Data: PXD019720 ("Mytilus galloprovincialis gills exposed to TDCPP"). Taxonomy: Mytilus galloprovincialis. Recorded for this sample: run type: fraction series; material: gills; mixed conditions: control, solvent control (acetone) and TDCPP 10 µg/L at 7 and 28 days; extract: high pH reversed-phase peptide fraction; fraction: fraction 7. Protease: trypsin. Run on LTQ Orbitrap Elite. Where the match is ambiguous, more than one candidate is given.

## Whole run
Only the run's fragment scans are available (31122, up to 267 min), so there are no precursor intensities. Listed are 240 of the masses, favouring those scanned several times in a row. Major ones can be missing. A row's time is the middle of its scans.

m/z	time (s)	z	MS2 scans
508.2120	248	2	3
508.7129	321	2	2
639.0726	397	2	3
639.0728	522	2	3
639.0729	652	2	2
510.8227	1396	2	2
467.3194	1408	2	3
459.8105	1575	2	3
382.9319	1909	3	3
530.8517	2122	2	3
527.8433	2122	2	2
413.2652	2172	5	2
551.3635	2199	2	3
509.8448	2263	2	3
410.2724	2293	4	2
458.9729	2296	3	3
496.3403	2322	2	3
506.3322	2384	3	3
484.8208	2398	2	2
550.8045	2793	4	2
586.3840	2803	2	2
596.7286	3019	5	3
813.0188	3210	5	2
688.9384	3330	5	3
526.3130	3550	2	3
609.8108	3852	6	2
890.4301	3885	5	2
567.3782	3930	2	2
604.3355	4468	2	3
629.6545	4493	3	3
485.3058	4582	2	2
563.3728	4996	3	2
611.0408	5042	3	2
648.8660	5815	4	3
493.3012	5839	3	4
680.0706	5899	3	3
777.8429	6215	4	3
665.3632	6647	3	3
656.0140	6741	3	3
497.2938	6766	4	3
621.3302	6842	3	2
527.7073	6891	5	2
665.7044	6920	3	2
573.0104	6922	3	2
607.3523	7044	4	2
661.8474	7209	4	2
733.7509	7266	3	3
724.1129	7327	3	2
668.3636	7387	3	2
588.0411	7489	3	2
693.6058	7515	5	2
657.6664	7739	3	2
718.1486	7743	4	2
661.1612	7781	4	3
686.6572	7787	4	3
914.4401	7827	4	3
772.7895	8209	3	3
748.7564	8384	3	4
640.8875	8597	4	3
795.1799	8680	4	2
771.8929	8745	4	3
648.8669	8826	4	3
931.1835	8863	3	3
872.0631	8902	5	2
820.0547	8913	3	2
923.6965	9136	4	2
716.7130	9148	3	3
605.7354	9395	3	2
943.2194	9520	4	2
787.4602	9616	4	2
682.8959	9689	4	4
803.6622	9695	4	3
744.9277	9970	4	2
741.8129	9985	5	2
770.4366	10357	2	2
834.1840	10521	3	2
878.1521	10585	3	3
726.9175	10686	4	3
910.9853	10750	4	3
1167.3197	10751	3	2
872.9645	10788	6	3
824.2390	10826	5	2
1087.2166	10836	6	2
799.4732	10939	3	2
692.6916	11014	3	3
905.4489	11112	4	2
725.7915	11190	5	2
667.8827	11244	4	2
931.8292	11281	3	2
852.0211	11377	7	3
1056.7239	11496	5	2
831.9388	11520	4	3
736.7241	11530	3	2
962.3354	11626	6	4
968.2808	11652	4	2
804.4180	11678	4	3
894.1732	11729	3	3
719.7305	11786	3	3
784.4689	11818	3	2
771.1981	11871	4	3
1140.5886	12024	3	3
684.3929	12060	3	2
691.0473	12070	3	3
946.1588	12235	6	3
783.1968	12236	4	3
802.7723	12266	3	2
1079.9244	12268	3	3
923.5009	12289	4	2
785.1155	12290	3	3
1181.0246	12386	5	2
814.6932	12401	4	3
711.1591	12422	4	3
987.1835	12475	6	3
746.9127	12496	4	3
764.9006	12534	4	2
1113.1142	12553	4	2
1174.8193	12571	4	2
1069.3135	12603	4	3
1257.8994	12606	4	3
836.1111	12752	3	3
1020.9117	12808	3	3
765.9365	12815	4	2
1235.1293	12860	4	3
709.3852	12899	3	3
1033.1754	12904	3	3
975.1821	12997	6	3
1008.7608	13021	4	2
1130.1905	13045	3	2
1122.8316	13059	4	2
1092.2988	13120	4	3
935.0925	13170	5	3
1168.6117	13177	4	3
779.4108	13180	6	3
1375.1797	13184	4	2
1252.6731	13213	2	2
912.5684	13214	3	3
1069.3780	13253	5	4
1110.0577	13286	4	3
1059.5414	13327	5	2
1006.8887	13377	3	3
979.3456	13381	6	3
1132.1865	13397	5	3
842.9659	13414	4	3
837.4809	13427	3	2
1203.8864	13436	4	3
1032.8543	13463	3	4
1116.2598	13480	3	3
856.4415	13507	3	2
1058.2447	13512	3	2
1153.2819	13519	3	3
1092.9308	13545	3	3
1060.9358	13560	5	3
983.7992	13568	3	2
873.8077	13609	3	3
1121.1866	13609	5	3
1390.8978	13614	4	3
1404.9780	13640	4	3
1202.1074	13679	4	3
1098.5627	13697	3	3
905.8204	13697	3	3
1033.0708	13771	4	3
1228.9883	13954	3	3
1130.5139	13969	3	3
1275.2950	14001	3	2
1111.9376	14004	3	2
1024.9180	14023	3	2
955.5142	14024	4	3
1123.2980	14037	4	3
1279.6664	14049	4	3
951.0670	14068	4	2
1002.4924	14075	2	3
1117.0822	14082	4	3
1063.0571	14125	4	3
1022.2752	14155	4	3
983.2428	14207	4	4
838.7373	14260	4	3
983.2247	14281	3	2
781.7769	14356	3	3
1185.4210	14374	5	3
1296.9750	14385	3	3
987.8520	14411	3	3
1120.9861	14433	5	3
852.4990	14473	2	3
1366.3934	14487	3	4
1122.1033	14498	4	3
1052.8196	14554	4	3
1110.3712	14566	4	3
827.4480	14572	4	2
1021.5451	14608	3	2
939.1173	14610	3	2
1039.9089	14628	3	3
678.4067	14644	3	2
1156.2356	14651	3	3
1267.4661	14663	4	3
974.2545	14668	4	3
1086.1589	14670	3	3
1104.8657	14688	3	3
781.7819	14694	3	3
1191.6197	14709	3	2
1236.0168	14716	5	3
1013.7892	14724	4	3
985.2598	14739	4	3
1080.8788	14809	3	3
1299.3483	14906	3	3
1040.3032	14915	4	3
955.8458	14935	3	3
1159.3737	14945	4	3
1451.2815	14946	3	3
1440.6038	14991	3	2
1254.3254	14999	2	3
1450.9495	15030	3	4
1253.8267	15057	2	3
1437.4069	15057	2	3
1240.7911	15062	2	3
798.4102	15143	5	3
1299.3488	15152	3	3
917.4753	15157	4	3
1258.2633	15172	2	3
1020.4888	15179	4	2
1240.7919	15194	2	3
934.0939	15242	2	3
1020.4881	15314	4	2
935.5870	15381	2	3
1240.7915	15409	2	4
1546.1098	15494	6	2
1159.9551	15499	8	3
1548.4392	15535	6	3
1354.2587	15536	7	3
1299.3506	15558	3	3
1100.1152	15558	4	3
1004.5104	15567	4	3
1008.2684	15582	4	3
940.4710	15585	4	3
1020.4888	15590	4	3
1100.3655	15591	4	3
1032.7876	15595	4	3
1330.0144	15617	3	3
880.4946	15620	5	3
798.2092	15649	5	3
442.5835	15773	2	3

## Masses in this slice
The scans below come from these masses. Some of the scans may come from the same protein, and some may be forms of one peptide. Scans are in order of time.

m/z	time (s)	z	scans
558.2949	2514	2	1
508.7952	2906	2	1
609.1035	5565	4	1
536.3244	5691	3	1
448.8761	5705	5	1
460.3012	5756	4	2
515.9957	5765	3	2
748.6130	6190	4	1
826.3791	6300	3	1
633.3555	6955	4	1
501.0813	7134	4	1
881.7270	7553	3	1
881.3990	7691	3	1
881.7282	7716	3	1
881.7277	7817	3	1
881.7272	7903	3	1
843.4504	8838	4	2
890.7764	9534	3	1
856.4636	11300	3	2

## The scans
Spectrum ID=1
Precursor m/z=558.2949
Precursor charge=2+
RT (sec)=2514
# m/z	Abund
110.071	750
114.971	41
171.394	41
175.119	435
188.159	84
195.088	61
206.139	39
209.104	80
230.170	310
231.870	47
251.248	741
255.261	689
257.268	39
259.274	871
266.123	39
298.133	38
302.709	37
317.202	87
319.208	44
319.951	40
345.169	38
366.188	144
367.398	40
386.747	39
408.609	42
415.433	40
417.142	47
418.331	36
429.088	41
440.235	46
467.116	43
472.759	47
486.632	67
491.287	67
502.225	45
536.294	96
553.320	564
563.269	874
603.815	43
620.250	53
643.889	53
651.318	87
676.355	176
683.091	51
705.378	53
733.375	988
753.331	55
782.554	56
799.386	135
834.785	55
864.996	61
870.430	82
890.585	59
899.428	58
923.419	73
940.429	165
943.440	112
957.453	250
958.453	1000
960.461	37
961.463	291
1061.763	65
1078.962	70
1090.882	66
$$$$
Peaks accounted for:
  733.375 b5
  563.269 b3
  110.071 immonium H
  553.320 y5
  175.119 y1
  230.170 cleaved tag
  676.355 b4
  366.188 y3-NH3
  799.386 y7
  536.294 y5-NH3
  651.318 y6-NH3
  317.202 b1
  870.430 b6
  209.104 internal-HA
  195.088 internal-GH
  705.378 a5
  440.235 y4
  266.123 internal-GHA
First choice: [+229.1629]-SMDLGHAR, very strong, 99%

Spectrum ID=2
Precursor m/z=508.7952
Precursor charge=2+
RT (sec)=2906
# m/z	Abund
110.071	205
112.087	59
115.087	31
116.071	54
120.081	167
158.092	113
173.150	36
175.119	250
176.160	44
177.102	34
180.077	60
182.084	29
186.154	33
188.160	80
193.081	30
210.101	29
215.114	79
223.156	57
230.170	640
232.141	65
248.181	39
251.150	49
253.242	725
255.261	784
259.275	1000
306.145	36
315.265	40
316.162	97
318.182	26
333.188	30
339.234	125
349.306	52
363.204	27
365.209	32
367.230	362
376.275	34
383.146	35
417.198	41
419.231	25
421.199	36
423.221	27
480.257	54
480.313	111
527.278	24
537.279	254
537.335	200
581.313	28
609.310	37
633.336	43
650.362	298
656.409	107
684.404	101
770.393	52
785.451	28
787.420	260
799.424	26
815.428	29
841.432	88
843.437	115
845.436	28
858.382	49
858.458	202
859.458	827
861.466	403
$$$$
Peaks accounted for:
  230.170 cleaved tag
  367.230 b1
  650.362 y6
  537.279 y5
  175.119 y1
  110.071 immonium H
  537.335 b3
  120.081 immonium F
  339.234 a1
  158.092 y1-NH3
  480.313 b2
  656.409 a4
  684.404 b4
  316.162 y3-NH3
  215.114 y2-NH3
  232.141 y2
  112.087 immonium R-NH3
  480.257 y4
  633.336 y6-NH3
  306.145 internal-GFT
  333.188 y3
  785.451 b5
  318.182 internal-LGF
  419.231 internal-LGFT
First choice: [+229.1629]-HLGFTGR, very strong, 99%

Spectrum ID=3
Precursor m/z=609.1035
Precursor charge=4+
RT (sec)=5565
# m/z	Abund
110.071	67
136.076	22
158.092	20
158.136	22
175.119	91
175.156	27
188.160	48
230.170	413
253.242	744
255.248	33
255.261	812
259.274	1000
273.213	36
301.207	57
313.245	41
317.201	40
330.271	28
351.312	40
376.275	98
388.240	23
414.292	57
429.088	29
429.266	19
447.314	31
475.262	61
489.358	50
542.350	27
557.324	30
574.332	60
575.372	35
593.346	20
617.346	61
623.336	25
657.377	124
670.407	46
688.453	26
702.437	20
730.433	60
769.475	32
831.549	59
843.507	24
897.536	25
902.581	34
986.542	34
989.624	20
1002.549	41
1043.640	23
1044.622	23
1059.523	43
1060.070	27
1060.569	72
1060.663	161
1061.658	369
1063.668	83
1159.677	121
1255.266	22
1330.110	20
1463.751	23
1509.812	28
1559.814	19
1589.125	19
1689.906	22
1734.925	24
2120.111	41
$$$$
Peaks accounted for:
  230.170 cleaved tag
  657.377 b4
  1159.677 y8
  175.119 y1
  475.262 y4
  574.332 y5
  301.207 b1
  414.292 b2
  273.213 a1
  542.350 b3
  1044.622 y7-H2O
  158.092 y1-NH3
First choice: [+229.1629]-AIQDK[+229.1629]EMPMK[+229.1629]VAQTR, strong, 90%

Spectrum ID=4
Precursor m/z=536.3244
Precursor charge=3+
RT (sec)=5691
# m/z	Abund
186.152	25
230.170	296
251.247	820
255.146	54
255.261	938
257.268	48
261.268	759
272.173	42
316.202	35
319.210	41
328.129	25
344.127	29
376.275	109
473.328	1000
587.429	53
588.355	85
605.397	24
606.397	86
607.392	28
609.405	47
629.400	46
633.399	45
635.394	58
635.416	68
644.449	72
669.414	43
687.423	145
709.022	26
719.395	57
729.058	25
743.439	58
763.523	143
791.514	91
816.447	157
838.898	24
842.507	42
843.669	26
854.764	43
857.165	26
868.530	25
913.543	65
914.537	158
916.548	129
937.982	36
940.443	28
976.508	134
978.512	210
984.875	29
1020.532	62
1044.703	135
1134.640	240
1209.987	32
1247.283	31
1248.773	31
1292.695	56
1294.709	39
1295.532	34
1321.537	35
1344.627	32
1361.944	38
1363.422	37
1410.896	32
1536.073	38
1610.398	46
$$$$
Peaks accounted for:
  473.328 y2
  230.170 cleaved tag
  1134.640 b6
  816.447 y5
  763.523 a3
  376.275 y1
  791.514 b3
  588.355 y3
  644.449 b2
  1020.532 y7
  719.395 y4
  587.429 b1
  344.127 internal-PMD
First choice: [+229.1629]-K[+229.1629]GFPMDPK[+229.1629], very strong, 99%

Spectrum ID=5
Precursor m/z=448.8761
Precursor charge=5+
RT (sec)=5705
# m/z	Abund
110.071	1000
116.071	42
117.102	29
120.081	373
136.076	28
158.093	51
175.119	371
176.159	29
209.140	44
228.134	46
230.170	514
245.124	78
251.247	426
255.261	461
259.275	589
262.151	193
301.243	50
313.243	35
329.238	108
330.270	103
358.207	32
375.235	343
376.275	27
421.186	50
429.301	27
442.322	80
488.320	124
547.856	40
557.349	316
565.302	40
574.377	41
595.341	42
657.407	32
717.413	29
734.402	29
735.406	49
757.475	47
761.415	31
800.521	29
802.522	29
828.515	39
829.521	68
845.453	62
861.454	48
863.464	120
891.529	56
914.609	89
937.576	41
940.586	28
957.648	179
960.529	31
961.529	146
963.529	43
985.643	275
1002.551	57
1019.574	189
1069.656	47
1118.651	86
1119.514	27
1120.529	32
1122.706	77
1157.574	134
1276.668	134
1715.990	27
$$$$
Peaks accounted for:
  110.071 immonium H
  230.170 cleaved tag
  175.119 y1
  557.349 b3
  985.643 b5
  957.648 a5
  329.238 b1
  914.609 b4
  1118.651 y7
  442.322 b2
  1122.706 b6
  1002.551 y6-NH3
  891.529 y5
  158.093 y1-NH3
  421.186 y3
  301.243 a1
  761.415 y4-NH3
  717.413 internal-LK[+229.1629]MD
First choice: [+229.1629]-VLDK[+229.1629]AHVQLK[+229.1629]MDR, very strong, 99%

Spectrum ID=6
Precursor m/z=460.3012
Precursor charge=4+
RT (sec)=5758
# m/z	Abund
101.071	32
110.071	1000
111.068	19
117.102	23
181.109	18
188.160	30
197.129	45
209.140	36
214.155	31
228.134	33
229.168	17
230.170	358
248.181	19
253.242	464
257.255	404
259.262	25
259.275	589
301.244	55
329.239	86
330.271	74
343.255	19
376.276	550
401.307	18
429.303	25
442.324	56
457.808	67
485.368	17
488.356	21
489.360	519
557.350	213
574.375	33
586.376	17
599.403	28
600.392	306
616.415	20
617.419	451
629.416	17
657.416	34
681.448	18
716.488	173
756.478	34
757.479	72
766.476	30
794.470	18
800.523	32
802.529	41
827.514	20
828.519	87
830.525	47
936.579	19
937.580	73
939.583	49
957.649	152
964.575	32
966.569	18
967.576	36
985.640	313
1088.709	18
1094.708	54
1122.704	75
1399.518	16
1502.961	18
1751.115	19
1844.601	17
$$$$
Against scan 5, this peptide measures about 402.17 Da lighter. Shared peaks include that scan's b1, b2, b3, b5 and b6. Moved by the same mass: scan 5's y5 to 489.360 (y2 here), y7 to 716.488 (y4 here).
Peaks accounted for:
  110.071 immonium H
  376.276 y1
  489.360 y2
  617.419 y3
  230.170 cleaved tag
  985.640 b5
  600.392 y3-NH3
  557.350 b3
  716.488 y4
  957.649 a5
  329.239 b1
  1122.704 b6
  457.808 b4²⁺
  442.324 b2
  301.244 a1
  1094.708 a6
  657.416 internal-LDK[+229.1629]A
  228.134 internal-VQ
  101.071 immonium Q
  429.303 internal-K[+229.1629]A
  401.307 internal-K[+229.1629]A-CO
  586.376 internal-LDK[+229.1629]
First choice: [+229.1629]-VLDK[+229.1629]AHVQLK[+229.1629], very strong, 99%

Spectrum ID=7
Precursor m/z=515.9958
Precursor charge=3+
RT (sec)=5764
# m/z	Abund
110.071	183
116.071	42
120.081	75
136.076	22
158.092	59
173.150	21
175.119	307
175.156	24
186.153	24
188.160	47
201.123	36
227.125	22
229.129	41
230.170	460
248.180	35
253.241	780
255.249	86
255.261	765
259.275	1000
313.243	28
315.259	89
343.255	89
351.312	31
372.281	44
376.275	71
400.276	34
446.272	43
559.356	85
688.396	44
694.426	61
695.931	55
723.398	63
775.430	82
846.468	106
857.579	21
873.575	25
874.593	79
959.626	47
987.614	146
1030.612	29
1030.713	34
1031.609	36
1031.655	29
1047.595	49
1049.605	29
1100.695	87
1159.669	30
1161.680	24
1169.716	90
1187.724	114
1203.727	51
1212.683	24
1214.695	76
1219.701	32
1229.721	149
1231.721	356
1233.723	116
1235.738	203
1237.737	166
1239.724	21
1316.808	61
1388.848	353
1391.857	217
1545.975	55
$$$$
Peaks accounted for:
  230.170 cleaved tag
  175.119 y1
  987.614 b5
  1187.724 b7
  846.468 y8
  1169.716 b7-H2O
  343.255 b1
  315.259 a1
  1100.695 b6
  559.356 y5
  775.430 y7
  158.092 y1-NH3
  1545.975 precursor
  1203.727 y9
  959.626 a5
  688.396 y6
  446.272 y4
  229.129 y2-NH3
First choice: [+229.1629]-LK[+229.1629]ASELSLAR, very strong, 99%

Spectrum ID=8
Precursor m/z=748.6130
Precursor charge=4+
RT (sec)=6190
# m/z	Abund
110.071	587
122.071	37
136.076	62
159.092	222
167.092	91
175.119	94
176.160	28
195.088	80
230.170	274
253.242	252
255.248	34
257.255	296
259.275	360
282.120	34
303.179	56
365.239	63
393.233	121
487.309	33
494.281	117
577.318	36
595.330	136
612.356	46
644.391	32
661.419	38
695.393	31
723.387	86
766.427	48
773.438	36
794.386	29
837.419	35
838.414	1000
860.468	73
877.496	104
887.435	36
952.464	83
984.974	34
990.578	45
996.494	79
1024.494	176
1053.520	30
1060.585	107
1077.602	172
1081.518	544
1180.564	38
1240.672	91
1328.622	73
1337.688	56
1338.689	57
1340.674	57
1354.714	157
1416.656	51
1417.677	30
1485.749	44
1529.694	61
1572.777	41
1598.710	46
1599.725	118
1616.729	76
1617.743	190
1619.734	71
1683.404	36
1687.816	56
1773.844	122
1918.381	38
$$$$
Peaks accounted for:
  838.414 b5
  110.071 immonium H
  1081.518 b7
  230.170 cleaved tag
  159.092 immonium W
  1024.494 b6
  1077.602 y7
  1354.714 y9
  595.330 b3
  393.233 b1
  494.281 b2
  1060.585 y7-NH3
  877.496 y5
  175.119 y1
  167.092 internal-GH-CO
  1240.672 y8
  723.387 b4
  195.088 internal-GH
  996.494 a6
  860.468 y5-NH3
  365.239 a1
  136.076 immonium Y
  1338.689 y9-NH3 isotope
  1337.688 y9-NH3
  990.578 y6
  1485.749 y10
  1572.777 y11
  661.419 y3
  773.438 y4-NH3
  887.435 y13²⁺
  577.318 b3-H2O
  282.120 internal-GHS
  487.309 internal-EK[+229.1629]
  644.391 y3-NH3
  695.393 a4
  1053.520 a7
First choice: [+229.1629]-YTTQDWGHSNSMNYSLSEK[+229.1629]ER, very strong, 99%

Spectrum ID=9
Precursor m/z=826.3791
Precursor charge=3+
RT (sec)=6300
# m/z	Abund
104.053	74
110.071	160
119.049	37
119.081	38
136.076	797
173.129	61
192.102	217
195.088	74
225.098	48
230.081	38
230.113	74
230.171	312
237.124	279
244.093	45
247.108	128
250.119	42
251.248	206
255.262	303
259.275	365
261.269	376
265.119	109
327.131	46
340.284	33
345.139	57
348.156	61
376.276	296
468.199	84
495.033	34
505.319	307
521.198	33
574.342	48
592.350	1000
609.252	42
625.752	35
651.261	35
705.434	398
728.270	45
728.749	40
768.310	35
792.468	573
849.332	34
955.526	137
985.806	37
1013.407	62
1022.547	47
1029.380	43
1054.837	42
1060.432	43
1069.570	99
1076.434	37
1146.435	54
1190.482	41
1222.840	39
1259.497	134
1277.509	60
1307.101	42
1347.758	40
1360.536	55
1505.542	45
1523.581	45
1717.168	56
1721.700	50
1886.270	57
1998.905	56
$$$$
Peaks accounted for:
  592.350 y3
  136.076 immonium Y
  792.468 y5
  705.434 y4
  230.171 cleaved tag
  505.319 y2
  376.276 y1
  237.124 a2
  110.071 immonium H
  955.526 y6
  1259.497 b11-H2O
  247.108 b2-H2O
  265.119 b2
  1069.570 y7
  468.199 internal-WGHS
  104.053 immonium M
  195.088 internal-GH
  230.113 internal-TQ
  348.156 b3-H2O
  1277.509 b11
  345.139 internal-TQD
  225.098 internal-HS
  574.342 y3-H2O
  327.131 internal-TQD-H2O
  244.093 internal-QD
  609.252 b5
  1190.482 b10
  1076.434 b9
First choice: YTTQDWGHSNSMNYSLSEK[+229.1629], very strong, 99%

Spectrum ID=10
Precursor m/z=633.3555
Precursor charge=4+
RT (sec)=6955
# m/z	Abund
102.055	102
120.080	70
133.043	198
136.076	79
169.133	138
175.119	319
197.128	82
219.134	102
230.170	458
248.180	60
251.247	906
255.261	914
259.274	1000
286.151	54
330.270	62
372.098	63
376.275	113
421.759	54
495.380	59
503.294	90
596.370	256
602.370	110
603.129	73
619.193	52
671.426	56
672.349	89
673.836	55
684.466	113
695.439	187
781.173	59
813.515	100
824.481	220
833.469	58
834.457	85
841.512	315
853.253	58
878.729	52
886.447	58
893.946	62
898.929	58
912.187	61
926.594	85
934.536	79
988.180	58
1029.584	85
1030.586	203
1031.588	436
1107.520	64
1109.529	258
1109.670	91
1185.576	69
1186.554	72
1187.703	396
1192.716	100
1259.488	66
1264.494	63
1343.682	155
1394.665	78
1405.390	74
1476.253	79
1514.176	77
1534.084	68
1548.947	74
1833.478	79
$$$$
Peaks accounted for:
  230.170 cleaved tag
  1187.703 y8
  175.119 y1
  841.512 b5
  596.370 b3-NH3
  824.481 b5-NH3
  133.043 immonium C(cam)
  695.439 b4-NH3
  1343.682 b9
  102.055 immonium E
  813.515 a5
  503.294 y4
  672.349 b9²⁺
  286.151 y2-NH3
First choice: [+229.1629]-RINVELC[+57.0215]NDPVMK[+229.1629]SLQR, strong, 85%

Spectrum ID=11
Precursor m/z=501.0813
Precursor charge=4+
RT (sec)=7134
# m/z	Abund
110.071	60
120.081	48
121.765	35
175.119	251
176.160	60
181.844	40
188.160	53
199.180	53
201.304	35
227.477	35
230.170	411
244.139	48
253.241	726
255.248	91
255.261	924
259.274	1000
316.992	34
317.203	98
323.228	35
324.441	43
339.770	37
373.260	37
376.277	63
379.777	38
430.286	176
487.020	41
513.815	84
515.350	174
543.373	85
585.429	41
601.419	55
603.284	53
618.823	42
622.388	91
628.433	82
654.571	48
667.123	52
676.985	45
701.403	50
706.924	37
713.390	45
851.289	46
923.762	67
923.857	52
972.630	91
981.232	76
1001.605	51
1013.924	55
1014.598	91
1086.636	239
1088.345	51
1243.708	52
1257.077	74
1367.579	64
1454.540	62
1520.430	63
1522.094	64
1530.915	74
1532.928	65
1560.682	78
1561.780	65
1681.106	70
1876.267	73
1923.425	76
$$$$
Peaks accounted for:
  230.170 cleaved tag
  175.119 y1
  430.286 b2
  515.350 y2-NH3
  317.203 b1
  622.388 b7²⁺
  972.630 y6
  543.373 b3
  628.433 y3-NH3
  379.777 y4²⁺
First choice: [+229.1629]-SLIK[+229.1629]EVDIIK[+229.1629]R, very strong, 99%

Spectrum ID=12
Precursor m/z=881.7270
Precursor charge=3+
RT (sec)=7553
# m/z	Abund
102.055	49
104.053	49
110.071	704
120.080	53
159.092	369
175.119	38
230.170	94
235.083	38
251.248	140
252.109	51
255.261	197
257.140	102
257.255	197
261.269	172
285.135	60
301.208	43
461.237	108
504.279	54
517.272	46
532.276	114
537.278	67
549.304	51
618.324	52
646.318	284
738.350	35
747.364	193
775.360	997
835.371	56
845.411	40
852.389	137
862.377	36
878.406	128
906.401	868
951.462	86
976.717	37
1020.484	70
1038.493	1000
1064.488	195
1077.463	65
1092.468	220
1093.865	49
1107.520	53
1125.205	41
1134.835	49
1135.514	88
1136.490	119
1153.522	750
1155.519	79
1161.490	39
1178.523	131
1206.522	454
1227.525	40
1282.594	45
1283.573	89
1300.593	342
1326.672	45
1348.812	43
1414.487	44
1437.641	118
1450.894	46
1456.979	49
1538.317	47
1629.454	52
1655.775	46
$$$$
Peaks accounted for:
  1038.493 y9
  775.360 b5
  906.401 b6
  1153.522 y10
  110.071 immonium H
  1206.522 b8
  159.092 immonium W
  1300.593 y11
  646.318 b4
  747.364 a5
  852.389 y7
  1178.523 a8
  878.406 a6
  1136.490 y10-NH3
  1437.641 y12
  532.276 b3
  461.237 b2
  257.140 internal-HF-CO
  230.170 cleaved tag
  1283.573 y11-NH3
  1135.514 y10-H2O
  951.462 y8
  1020.484 y9-H2O
  537.278 y4
  285.135 internal-HF
  835.371 y7-NH3
  504.279 a3
  120.080 immonium F
  618.324 a4
  252.109 internal-NH
  102.055 immonium E
  104.053 immonium M
  301.208 b1
  175.119 y1
  738.350 y6
First choice: [+229.1629]-AC[+57.0215]ANEMWNHFN[+0.9840]SVNNSFNTR, very strong, 99%

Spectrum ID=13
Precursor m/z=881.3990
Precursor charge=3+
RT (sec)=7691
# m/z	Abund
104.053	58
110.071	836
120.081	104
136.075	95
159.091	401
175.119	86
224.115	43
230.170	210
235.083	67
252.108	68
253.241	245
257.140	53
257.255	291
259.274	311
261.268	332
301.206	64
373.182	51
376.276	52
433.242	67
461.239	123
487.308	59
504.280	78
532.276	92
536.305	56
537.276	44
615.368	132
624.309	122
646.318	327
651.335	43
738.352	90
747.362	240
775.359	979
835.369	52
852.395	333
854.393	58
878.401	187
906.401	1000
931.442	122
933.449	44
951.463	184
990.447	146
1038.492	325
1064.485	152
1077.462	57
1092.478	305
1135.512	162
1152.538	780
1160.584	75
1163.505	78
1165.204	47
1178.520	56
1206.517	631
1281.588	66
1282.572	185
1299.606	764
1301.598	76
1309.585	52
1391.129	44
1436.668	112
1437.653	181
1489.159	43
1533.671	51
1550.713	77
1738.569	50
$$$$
Compared with scan 12, this peptide measures about 0.98 Da lighter. The peaks in common include that scan's b6, b8, y1, y4, y6, y7, y8 and y9. Shifted by that mass: scan 12's y10 to 1152.538, y11 to 1299.606, y12 to 1436.668.
Peaks accounted for:
  906.401 b6
  775.359 b5
  110.071 immonium H
  1152.538 y10
  1299.606 y11
  1206.517 b8
  159.091 immonium W
  852.395 y7
  646.318 b4
  1038.492 y9
  1092.478 b7
  747.362 a5
  230.170 cleaved tag
  878.401 a6
  1282.572 y11-NH3
  951.463 y8
  1135.512 y10-NH3
  1064.485 a7
  461.239 b2
  624.309 y5
  1436.668 y12
  120.081 immonium F
  532.276 b3
  738.352 y6
  175.119 y1
  504.280 a3
  1550.713 y13
  252.108 internal-NH
  433.242 a2
  1281.588 y11-H2O
  301.206 b1
  104.053 immonium M
  1178.520 a8
  835.369 y7-NH3
  1533.671 y13-NH3
  373.182 y3-NH3
  933.449 y8-H2O
  537.276 y4
  224.115 internal-NH-CO
First choice: [+229.1629]-AC[+57.0215]ANEMWNHFNSVNNSFNTR, very strong, 99%

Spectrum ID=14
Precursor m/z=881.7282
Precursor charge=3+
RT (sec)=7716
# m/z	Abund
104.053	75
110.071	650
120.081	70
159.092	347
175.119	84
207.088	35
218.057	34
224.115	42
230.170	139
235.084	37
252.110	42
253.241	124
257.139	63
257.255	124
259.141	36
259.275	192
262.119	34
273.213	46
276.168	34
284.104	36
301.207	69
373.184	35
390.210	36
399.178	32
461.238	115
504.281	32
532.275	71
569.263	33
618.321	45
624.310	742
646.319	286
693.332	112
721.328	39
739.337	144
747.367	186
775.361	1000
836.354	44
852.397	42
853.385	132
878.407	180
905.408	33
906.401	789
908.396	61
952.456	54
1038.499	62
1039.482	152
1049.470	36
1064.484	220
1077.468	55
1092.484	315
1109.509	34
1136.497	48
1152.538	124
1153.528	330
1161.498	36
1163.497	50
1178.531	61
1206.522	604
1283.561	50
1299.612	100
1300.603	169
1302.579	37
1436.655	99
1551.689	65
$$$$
Same precursor as scan 12, but 3 min later. A modification may sit on another residue here, which would move the fragments between the two sites. The peaks in common include that scan's b3, b4, b5, b6, b8, y1, y10 and y11.
Peaks accounted for:
  775.361 b5
  906.401 b6
  624.310 y5
  110.071 immonium H
  1206.522 b8
  159.092 immonium W
  1153.528 y10
  1092.484 b7
  646.319 b4
  1064.484 a7
  747.367 a5
  878.407 a6
  1300.603 y11
  1039.482 y9
  739.337 y6
  230.170 cleaved tag
  853.385 y7
  461.238 b2
  175.119 y1
  104.053 immonium M
  532.275 b3
  120.081 immonium F
  301.207 b1
  1551.689 y13
  1178.531 a8
  952.456 y8
  1283.561 y11-NH3
  1136.497 y10-NH3
  273.213 a1
  618.321 a4
  836.354 y7-NH3
  252.110 internal-NH
  224.115 internal-NH-CO
  721.328 y6-H2O
  390.210 y3
  259.141 y2-NH3
  373.184 y3-NH3
  276.168 y2
  262.119 internal-FN
  399.178 internal-NHF
  504.281 a3
First choice: [+229.1629]-AC[+57.0215]ANEMWNHFNSVNN[+0.9840]SFNTR, very strong, 99%

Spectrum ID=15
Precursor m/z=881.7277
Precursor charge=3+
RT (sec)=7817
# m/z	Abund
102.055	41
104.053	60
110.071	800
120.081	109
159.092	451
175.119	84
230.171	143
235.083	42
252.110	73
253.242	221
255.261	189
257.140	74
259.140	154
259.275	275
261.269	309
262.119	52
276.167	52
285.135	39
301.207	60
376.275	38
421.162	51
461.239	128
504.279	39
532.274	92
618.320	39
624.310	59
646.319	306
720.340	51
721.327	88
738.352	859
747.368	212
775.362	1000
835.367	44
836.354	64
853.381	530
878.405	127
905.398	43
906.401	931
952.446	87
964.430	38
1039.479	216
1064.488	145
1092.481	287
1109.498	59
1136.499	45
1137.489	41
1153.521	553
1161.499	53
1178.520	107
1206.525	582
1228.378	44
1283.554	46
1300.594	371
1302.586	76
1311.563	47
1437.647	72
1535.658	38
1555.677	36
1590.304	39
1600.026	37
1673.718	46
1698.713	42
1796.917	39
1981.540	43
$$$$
The same precursor as scan 14, but 2 min later. A modification may sit on another residue here, which would move the fragments between the two sites. Recurring here: that scan's y1, y2, y5, y7, y8, y9, y10 and y11.
Peaks accounted for:
  775.362 b5
  906.401 b6
  738.352 y6
  110.071 immonium H
  1206.525 b8
  1153.521 y10
  853.381 y7
  159.092 immonium W
  1300.594 y11
  646.319 b4
  1092.481 b7
  1039.479 y9
  747.368 a5
  259.140 y2-NH3
  1064.488 a7
  230.171 cleaved tag
  461.239 b2
  878.405 a6
  120.081 immonium F
  532.274 b3
  721.327 y6-NH3
  952.446 y8
  175.119 y1
  257.140 internal-HF-CO
  252.110 internal-NH
  1437.647 y12
  836.354 y7-NH3
  301.207 b1
  104.053 immonium M
  624.310 y5
  276.167 y2
  262.119 internal-FN
  720.340 y6-H2O
  1283.554 y11-NH3
  1673.718 b12-H2O
  1136.499 y10-NH3
  835.367 y7-H2O
  102.055 immonium E
  618.320 a4
  504.279 a3
  285.135 internal-HF
First choice: [+229.1629]-AC[+57.0215]ANEMWNHFNSVN[+0.9840]NSFNTR, very strong, 99%

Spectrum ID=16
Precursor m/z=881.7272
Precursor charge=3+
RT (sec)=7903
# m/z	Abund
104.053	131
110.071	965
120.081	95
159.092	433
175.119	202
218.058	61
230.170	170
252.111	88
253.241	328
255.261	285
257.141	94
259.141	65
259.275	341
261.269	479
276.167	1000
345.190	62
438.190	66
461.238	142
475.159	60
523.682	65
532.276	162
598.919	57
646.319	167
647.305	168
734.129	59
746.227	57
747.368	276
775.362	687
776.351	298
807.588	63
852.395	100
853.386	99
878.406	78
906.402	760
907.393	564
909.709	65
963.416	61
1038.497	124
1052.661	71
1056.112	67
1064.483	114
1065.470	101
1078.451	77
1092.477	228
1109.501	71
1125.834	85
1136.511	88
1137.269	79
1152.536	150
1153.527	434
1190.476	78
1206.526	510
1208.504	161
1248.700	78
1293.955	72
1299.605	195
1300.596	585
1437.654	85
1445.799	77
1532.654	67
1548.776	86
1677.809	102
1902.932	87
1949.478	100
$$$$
The same precursor as scan 12, but 6 min later. The peaks in common include scan 12's b6, b8, y1, y7, y9, y10, y11 and y12.
Peaks accounted for:
  276.167 y2
  110.071 immonium H
  906.402 b6
  775.362 b5
  1300.596 y11
  1206.526 b8
  1153.527 y10
  159.092 immonium W
  776.351 y13²⁺
  747.368 a5
  1092.477 b7
  175.119 y1
  230.170 cleaved tag
  646.319 b4
  532.276 b3
  461.238 b2
  104.053 immonium M
  1038.497 y9
  1064.483 a7
  852.395 y7
  120.081 immonium F
  252.111 internal-NH
  1437.654 y12
  878.406 a6
  438.190 internal-WNH
  259.141 y2-NH3
  475.159 internal-C[+57.0215]ANE
First choice: [+229.1629]-AC[+57.0215]ANEMWNHFN[+0.9840]SVNNSFNTR, strong, 85%; [+229.1629]-AC[+57.0215]ANEMWNHFNSVNNSFN[+0.9840]TR, very weak, 10%

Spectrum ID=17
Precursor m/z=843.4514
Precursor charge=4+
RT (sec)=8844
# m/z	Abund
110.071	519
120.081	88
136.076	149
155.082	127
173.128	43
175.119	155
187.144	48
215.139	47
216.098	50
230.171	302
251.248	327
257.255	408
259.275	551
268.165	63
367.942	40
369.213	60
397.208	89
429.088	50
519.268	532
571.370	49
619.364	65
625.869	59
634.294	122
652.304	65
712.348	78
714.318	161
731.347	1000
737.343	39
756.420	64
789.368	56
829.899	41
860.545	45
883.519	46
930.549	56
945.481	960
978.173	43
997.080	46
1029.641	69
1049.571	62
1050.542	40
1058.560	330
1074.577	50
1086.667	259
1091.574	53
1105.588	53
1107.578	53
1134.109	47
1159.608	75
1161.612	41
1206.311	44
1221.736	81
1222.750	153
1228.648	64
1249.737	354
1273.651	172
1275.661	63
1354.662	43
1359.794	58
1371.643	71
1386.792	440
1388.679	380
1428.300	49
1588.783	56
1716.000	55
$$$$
Peaks accounted for:
  731.347 y6
  945.481 y8
  519.268 y4
  110.071 immonium H
  1386.792 b9
  1388.679 y12
  1249.737 b8
  1058.560 y9
  230.171 cleaved tag
  1086.667 b7
  1273.651 y11
  714.318 y6-NH3
  175.119 y1
  136.076 immonium Y
  155.082 internal-PG
  634.294 y5
  397.208 internal-PGIE
  1221.736 a8
  1159.608 y10
  1371.643 y12-NH3
  1029.641 b6
  268.165 internal-PGI
  1049.571 b16²⁺
  1588.783 y14
  216.098 internal-NT
  187.144 internal-TI-CO
  215.139 internal-TI
First choice: [+229.1629]-NK[+229.1629]SAGIGYHPGIESIDNTITIPDSWAR, very strong, 99%

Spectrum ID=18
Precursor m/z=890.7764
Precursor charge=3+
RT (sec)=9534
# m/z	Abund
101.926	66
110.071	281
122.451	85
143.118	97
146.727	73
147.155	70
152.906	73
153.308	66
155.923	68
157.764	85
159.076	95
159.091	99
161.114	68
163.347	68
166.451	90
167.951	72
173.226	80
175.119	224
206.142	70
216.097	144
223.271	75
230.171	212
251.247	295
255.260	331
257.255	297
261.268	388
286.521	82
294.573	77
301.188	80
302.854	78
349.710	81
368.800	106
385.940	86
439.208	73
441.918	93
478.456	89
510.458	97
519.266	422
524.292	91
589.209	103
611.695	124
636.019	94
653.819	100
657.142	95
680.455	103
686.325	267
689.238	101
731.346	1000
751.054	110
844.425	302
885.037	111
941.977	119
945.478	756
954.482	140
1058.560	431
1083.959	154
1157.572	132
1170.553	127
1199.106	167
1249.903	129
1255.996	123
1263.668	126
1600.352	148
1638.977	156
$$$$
Relative to scan 17, this peptide measures about 700.47 Da lighter. Recurring here: scan 17's y1, y4, y6, y8 and y9. Shifted by that mass: that scan's b9 to 686.325 (b7 here).
Peaks accounted for:
  731.346 y6
  945.478 y8
  1058.560 y9
  519.266 y4
  844.425 y7
  110.071 immonium H
  686.325 b7
  175.119 y1
  216.097 b3
  159.091 immonium W
  159.076 b2
First choice: SAGIGYHPGIESIDNTITIPDSWAR, strong, 90%

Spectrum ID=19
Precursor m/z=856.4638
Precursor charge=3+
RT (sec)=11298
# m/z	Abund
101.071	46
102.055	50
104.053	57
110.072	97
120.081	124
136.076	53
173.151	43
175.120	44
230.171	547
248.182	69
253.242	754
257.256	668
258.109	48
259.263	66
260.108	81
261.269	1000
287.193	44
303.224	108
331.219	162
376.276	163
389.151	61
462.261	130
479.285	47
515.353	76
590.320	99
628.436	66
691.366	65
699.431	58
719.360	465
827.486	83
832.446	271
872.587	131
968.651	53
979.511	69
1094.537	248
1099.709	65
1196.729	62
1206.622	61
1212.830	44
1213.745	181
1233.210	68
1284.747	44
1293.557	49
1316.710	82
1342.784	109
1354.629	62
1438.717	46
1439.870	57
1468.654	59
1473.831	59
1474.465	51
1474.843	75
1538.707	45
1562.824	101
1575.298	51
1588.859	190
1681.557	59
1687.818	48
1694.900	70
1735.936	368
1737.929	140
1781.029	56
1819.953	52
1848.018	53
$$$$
Peaks accounted for:
  230.171 cleaved tag
  719.360 b4
  1735.936 y12
  832.446 b5
  1094.537 b7
  1588.859 y11
  1213.745 y8
  376.276 y1
  331.219 b1
  872.587 y5
  462.261 b2
  120.081 immonium F
  1342.784 y9
  303.224 a1
  590.320 b3
  515.353 y2-NH3
  1474.843 y10 isotope
  979.511 b6
  628.436 y3-NH3
  1099.709 y7
  691.366 a4
  1196.729 y8-NH3
  1354.629 b9
  389.151 internal-MQE
  1468.654 b10
  1473.831 y10
  104.053 immonium M
  968.651 y6-NH3
  102.055 immonium E
  101.071 immonium Q
First choice: [+229.1629]-TMQEIFDMENNINLLRK[+229.1629], very strong, 99%

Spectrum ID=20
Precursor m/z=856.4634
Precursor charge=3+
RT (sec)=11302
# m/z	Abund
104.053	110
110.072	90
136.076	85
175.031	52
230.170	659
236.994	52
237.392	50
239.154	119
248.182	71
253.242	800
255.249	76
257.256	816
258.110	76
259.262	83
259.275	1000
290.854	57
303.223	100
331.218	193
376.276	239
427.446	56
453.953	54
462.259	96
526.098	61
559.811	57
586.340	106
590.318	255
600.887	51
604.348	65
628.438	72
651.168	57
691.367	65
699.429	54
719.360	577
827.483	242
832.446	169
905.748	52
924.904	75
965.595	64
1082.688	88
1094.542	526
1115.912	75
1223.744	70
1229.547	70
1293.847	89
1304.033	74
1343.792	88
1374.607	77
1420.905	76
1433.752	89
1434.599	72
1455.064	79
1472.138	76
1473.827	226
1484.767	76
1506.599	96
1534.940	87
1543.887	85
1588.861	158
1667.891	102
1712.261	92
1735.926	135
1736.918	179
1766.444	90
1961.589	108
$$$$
Same precursor as scan 19 and at about the same time. Shared peaks include scan 19's b3, b4, b5, b7, y1, y10, y11 and y12.
Peaks accounted for:
  230.170 cleaved tag
  719.360 b4
  1094.542 b7
  590.318 b3
  376.276 y1
  1473.827 y10
  331.218 b1
  1736.918 y12 isotope
  832.446 b5
  1588.861 y11
  1735.926 y12
  104.053 immonium M
  303.223 a1
  462.259 b2
  1082.688 y7-NH3
  628.438 y3-NH3
  691.367 a4
First choice: [+229.1629]-TMQEIFDMENNINLLRK[+229.1629], very strong, 99%

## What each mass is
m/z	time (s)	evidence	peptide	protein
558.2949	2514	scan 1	[+229.1629]-SMDLGHAR	Tektin (A0A8B6HQ37)
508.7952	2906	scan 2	[+229.1629]-HLGFTGR	Tektin (A0A8B6HQ37)
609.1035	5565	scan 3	[+229.1629]-AIQDK[+229.1629]EMPMK[+229.1629]VAQTR	Tektin (A0A8B6HQ37)
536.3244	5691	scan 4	[+229.1629]-K[+229.1629]GFPMDPK[+229.1629]	Tektin (A0A8B6HQ37)
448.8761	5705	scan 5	[+229.1629]-VLDK[+229.1629]AHVQLK[+229.1629]MDR	Tektin (A0A8B6HQ37)
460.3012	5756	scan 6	[+229.1629]-VLDK[+229.1629]AHVQLK[+229.1629]	Tektin (A0A8B6HQ37)
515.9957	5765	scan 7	[+229.1629]-LK[+229.1629]ASELSLAR	Tektin (A0A8B6HQ37)
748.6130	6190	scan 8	[+229.1629]-YTTQDWGHSNSMNYSLSEK[+229.1629]ER	Tektin (A0A8B6HQ37)
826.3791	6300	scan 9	YTTQDWGHSNSMNYSLSEK[+229.1629]	Tektin (A0A8B6HQ37)
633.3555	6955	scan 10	[+229.1629]-RINVELC[+57.0215]NDPVMK[+229.1629]SLQR	Tektin (A0A8B6HQ37)
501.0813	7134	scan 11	[+229.1629]-SLIK[+229.1629]EVDIIK[+229.1629]R	Tektin (A0A8B6HQ37)
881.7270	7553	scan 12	[+229.1629]-AC[+57.0215]ANEMWNHFN[+0.9840]SVNNSFNTR	Tektin (A0A8B6HQ37)
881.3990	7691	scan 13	[+229.1629]-AC[+57.0215]ANEMWNHFNSVNNSFNTR	Tektin (A0A8B6HQ37)
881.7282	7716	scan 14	[+229.1629]-AC[+57.0215]ANEMWNHFNSVNN[+0.9840]SFNTR	Tektin (A0A8B6HQ37)
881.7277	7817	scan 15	[+229.1629]-AC[+57.0215]ANEMWNHFNSVN[+0.9840]NSFNTR	Tektin (A0A8B6HQ37)
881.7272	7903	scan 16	[+229.1629]-AC[+57.0215]ANEMWNHFN[+0.9840]SVNNSFNTR (site uncertain)	Tektin (A0A8B6HQ37)
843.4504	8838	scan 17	[+229.1629]-NK[+229.1629]SAGIGYHPGIESIDNTITIPDSWAR	Tektin (A0A8B6HQ37)
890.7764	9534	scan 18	SAGIGYHPGIESIDNTITIPDSWAR	Tektin (A0A8B6HQ37)
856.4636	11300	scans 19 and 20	[+229.1629]-TMQEIFDMENNINLLRK[+229.1629]	Tektin (A0A8B6HQ37)

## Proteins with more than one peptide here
- Scans 1, 2, 3, 4, 5, 6, 7, 8, 9, 10, 11, 12, 13, 14, 15, 16, 17, 18, 19 and 20: 15 peptides of Tektin (MGAL_10B037938, A0A8B6HQ37). These scans cover residues 60-74, 88-108, 212-222, 230-242, 270-296, 325-344, 362-393, 400-416, 432-441 and 472-479 of its 489 residues.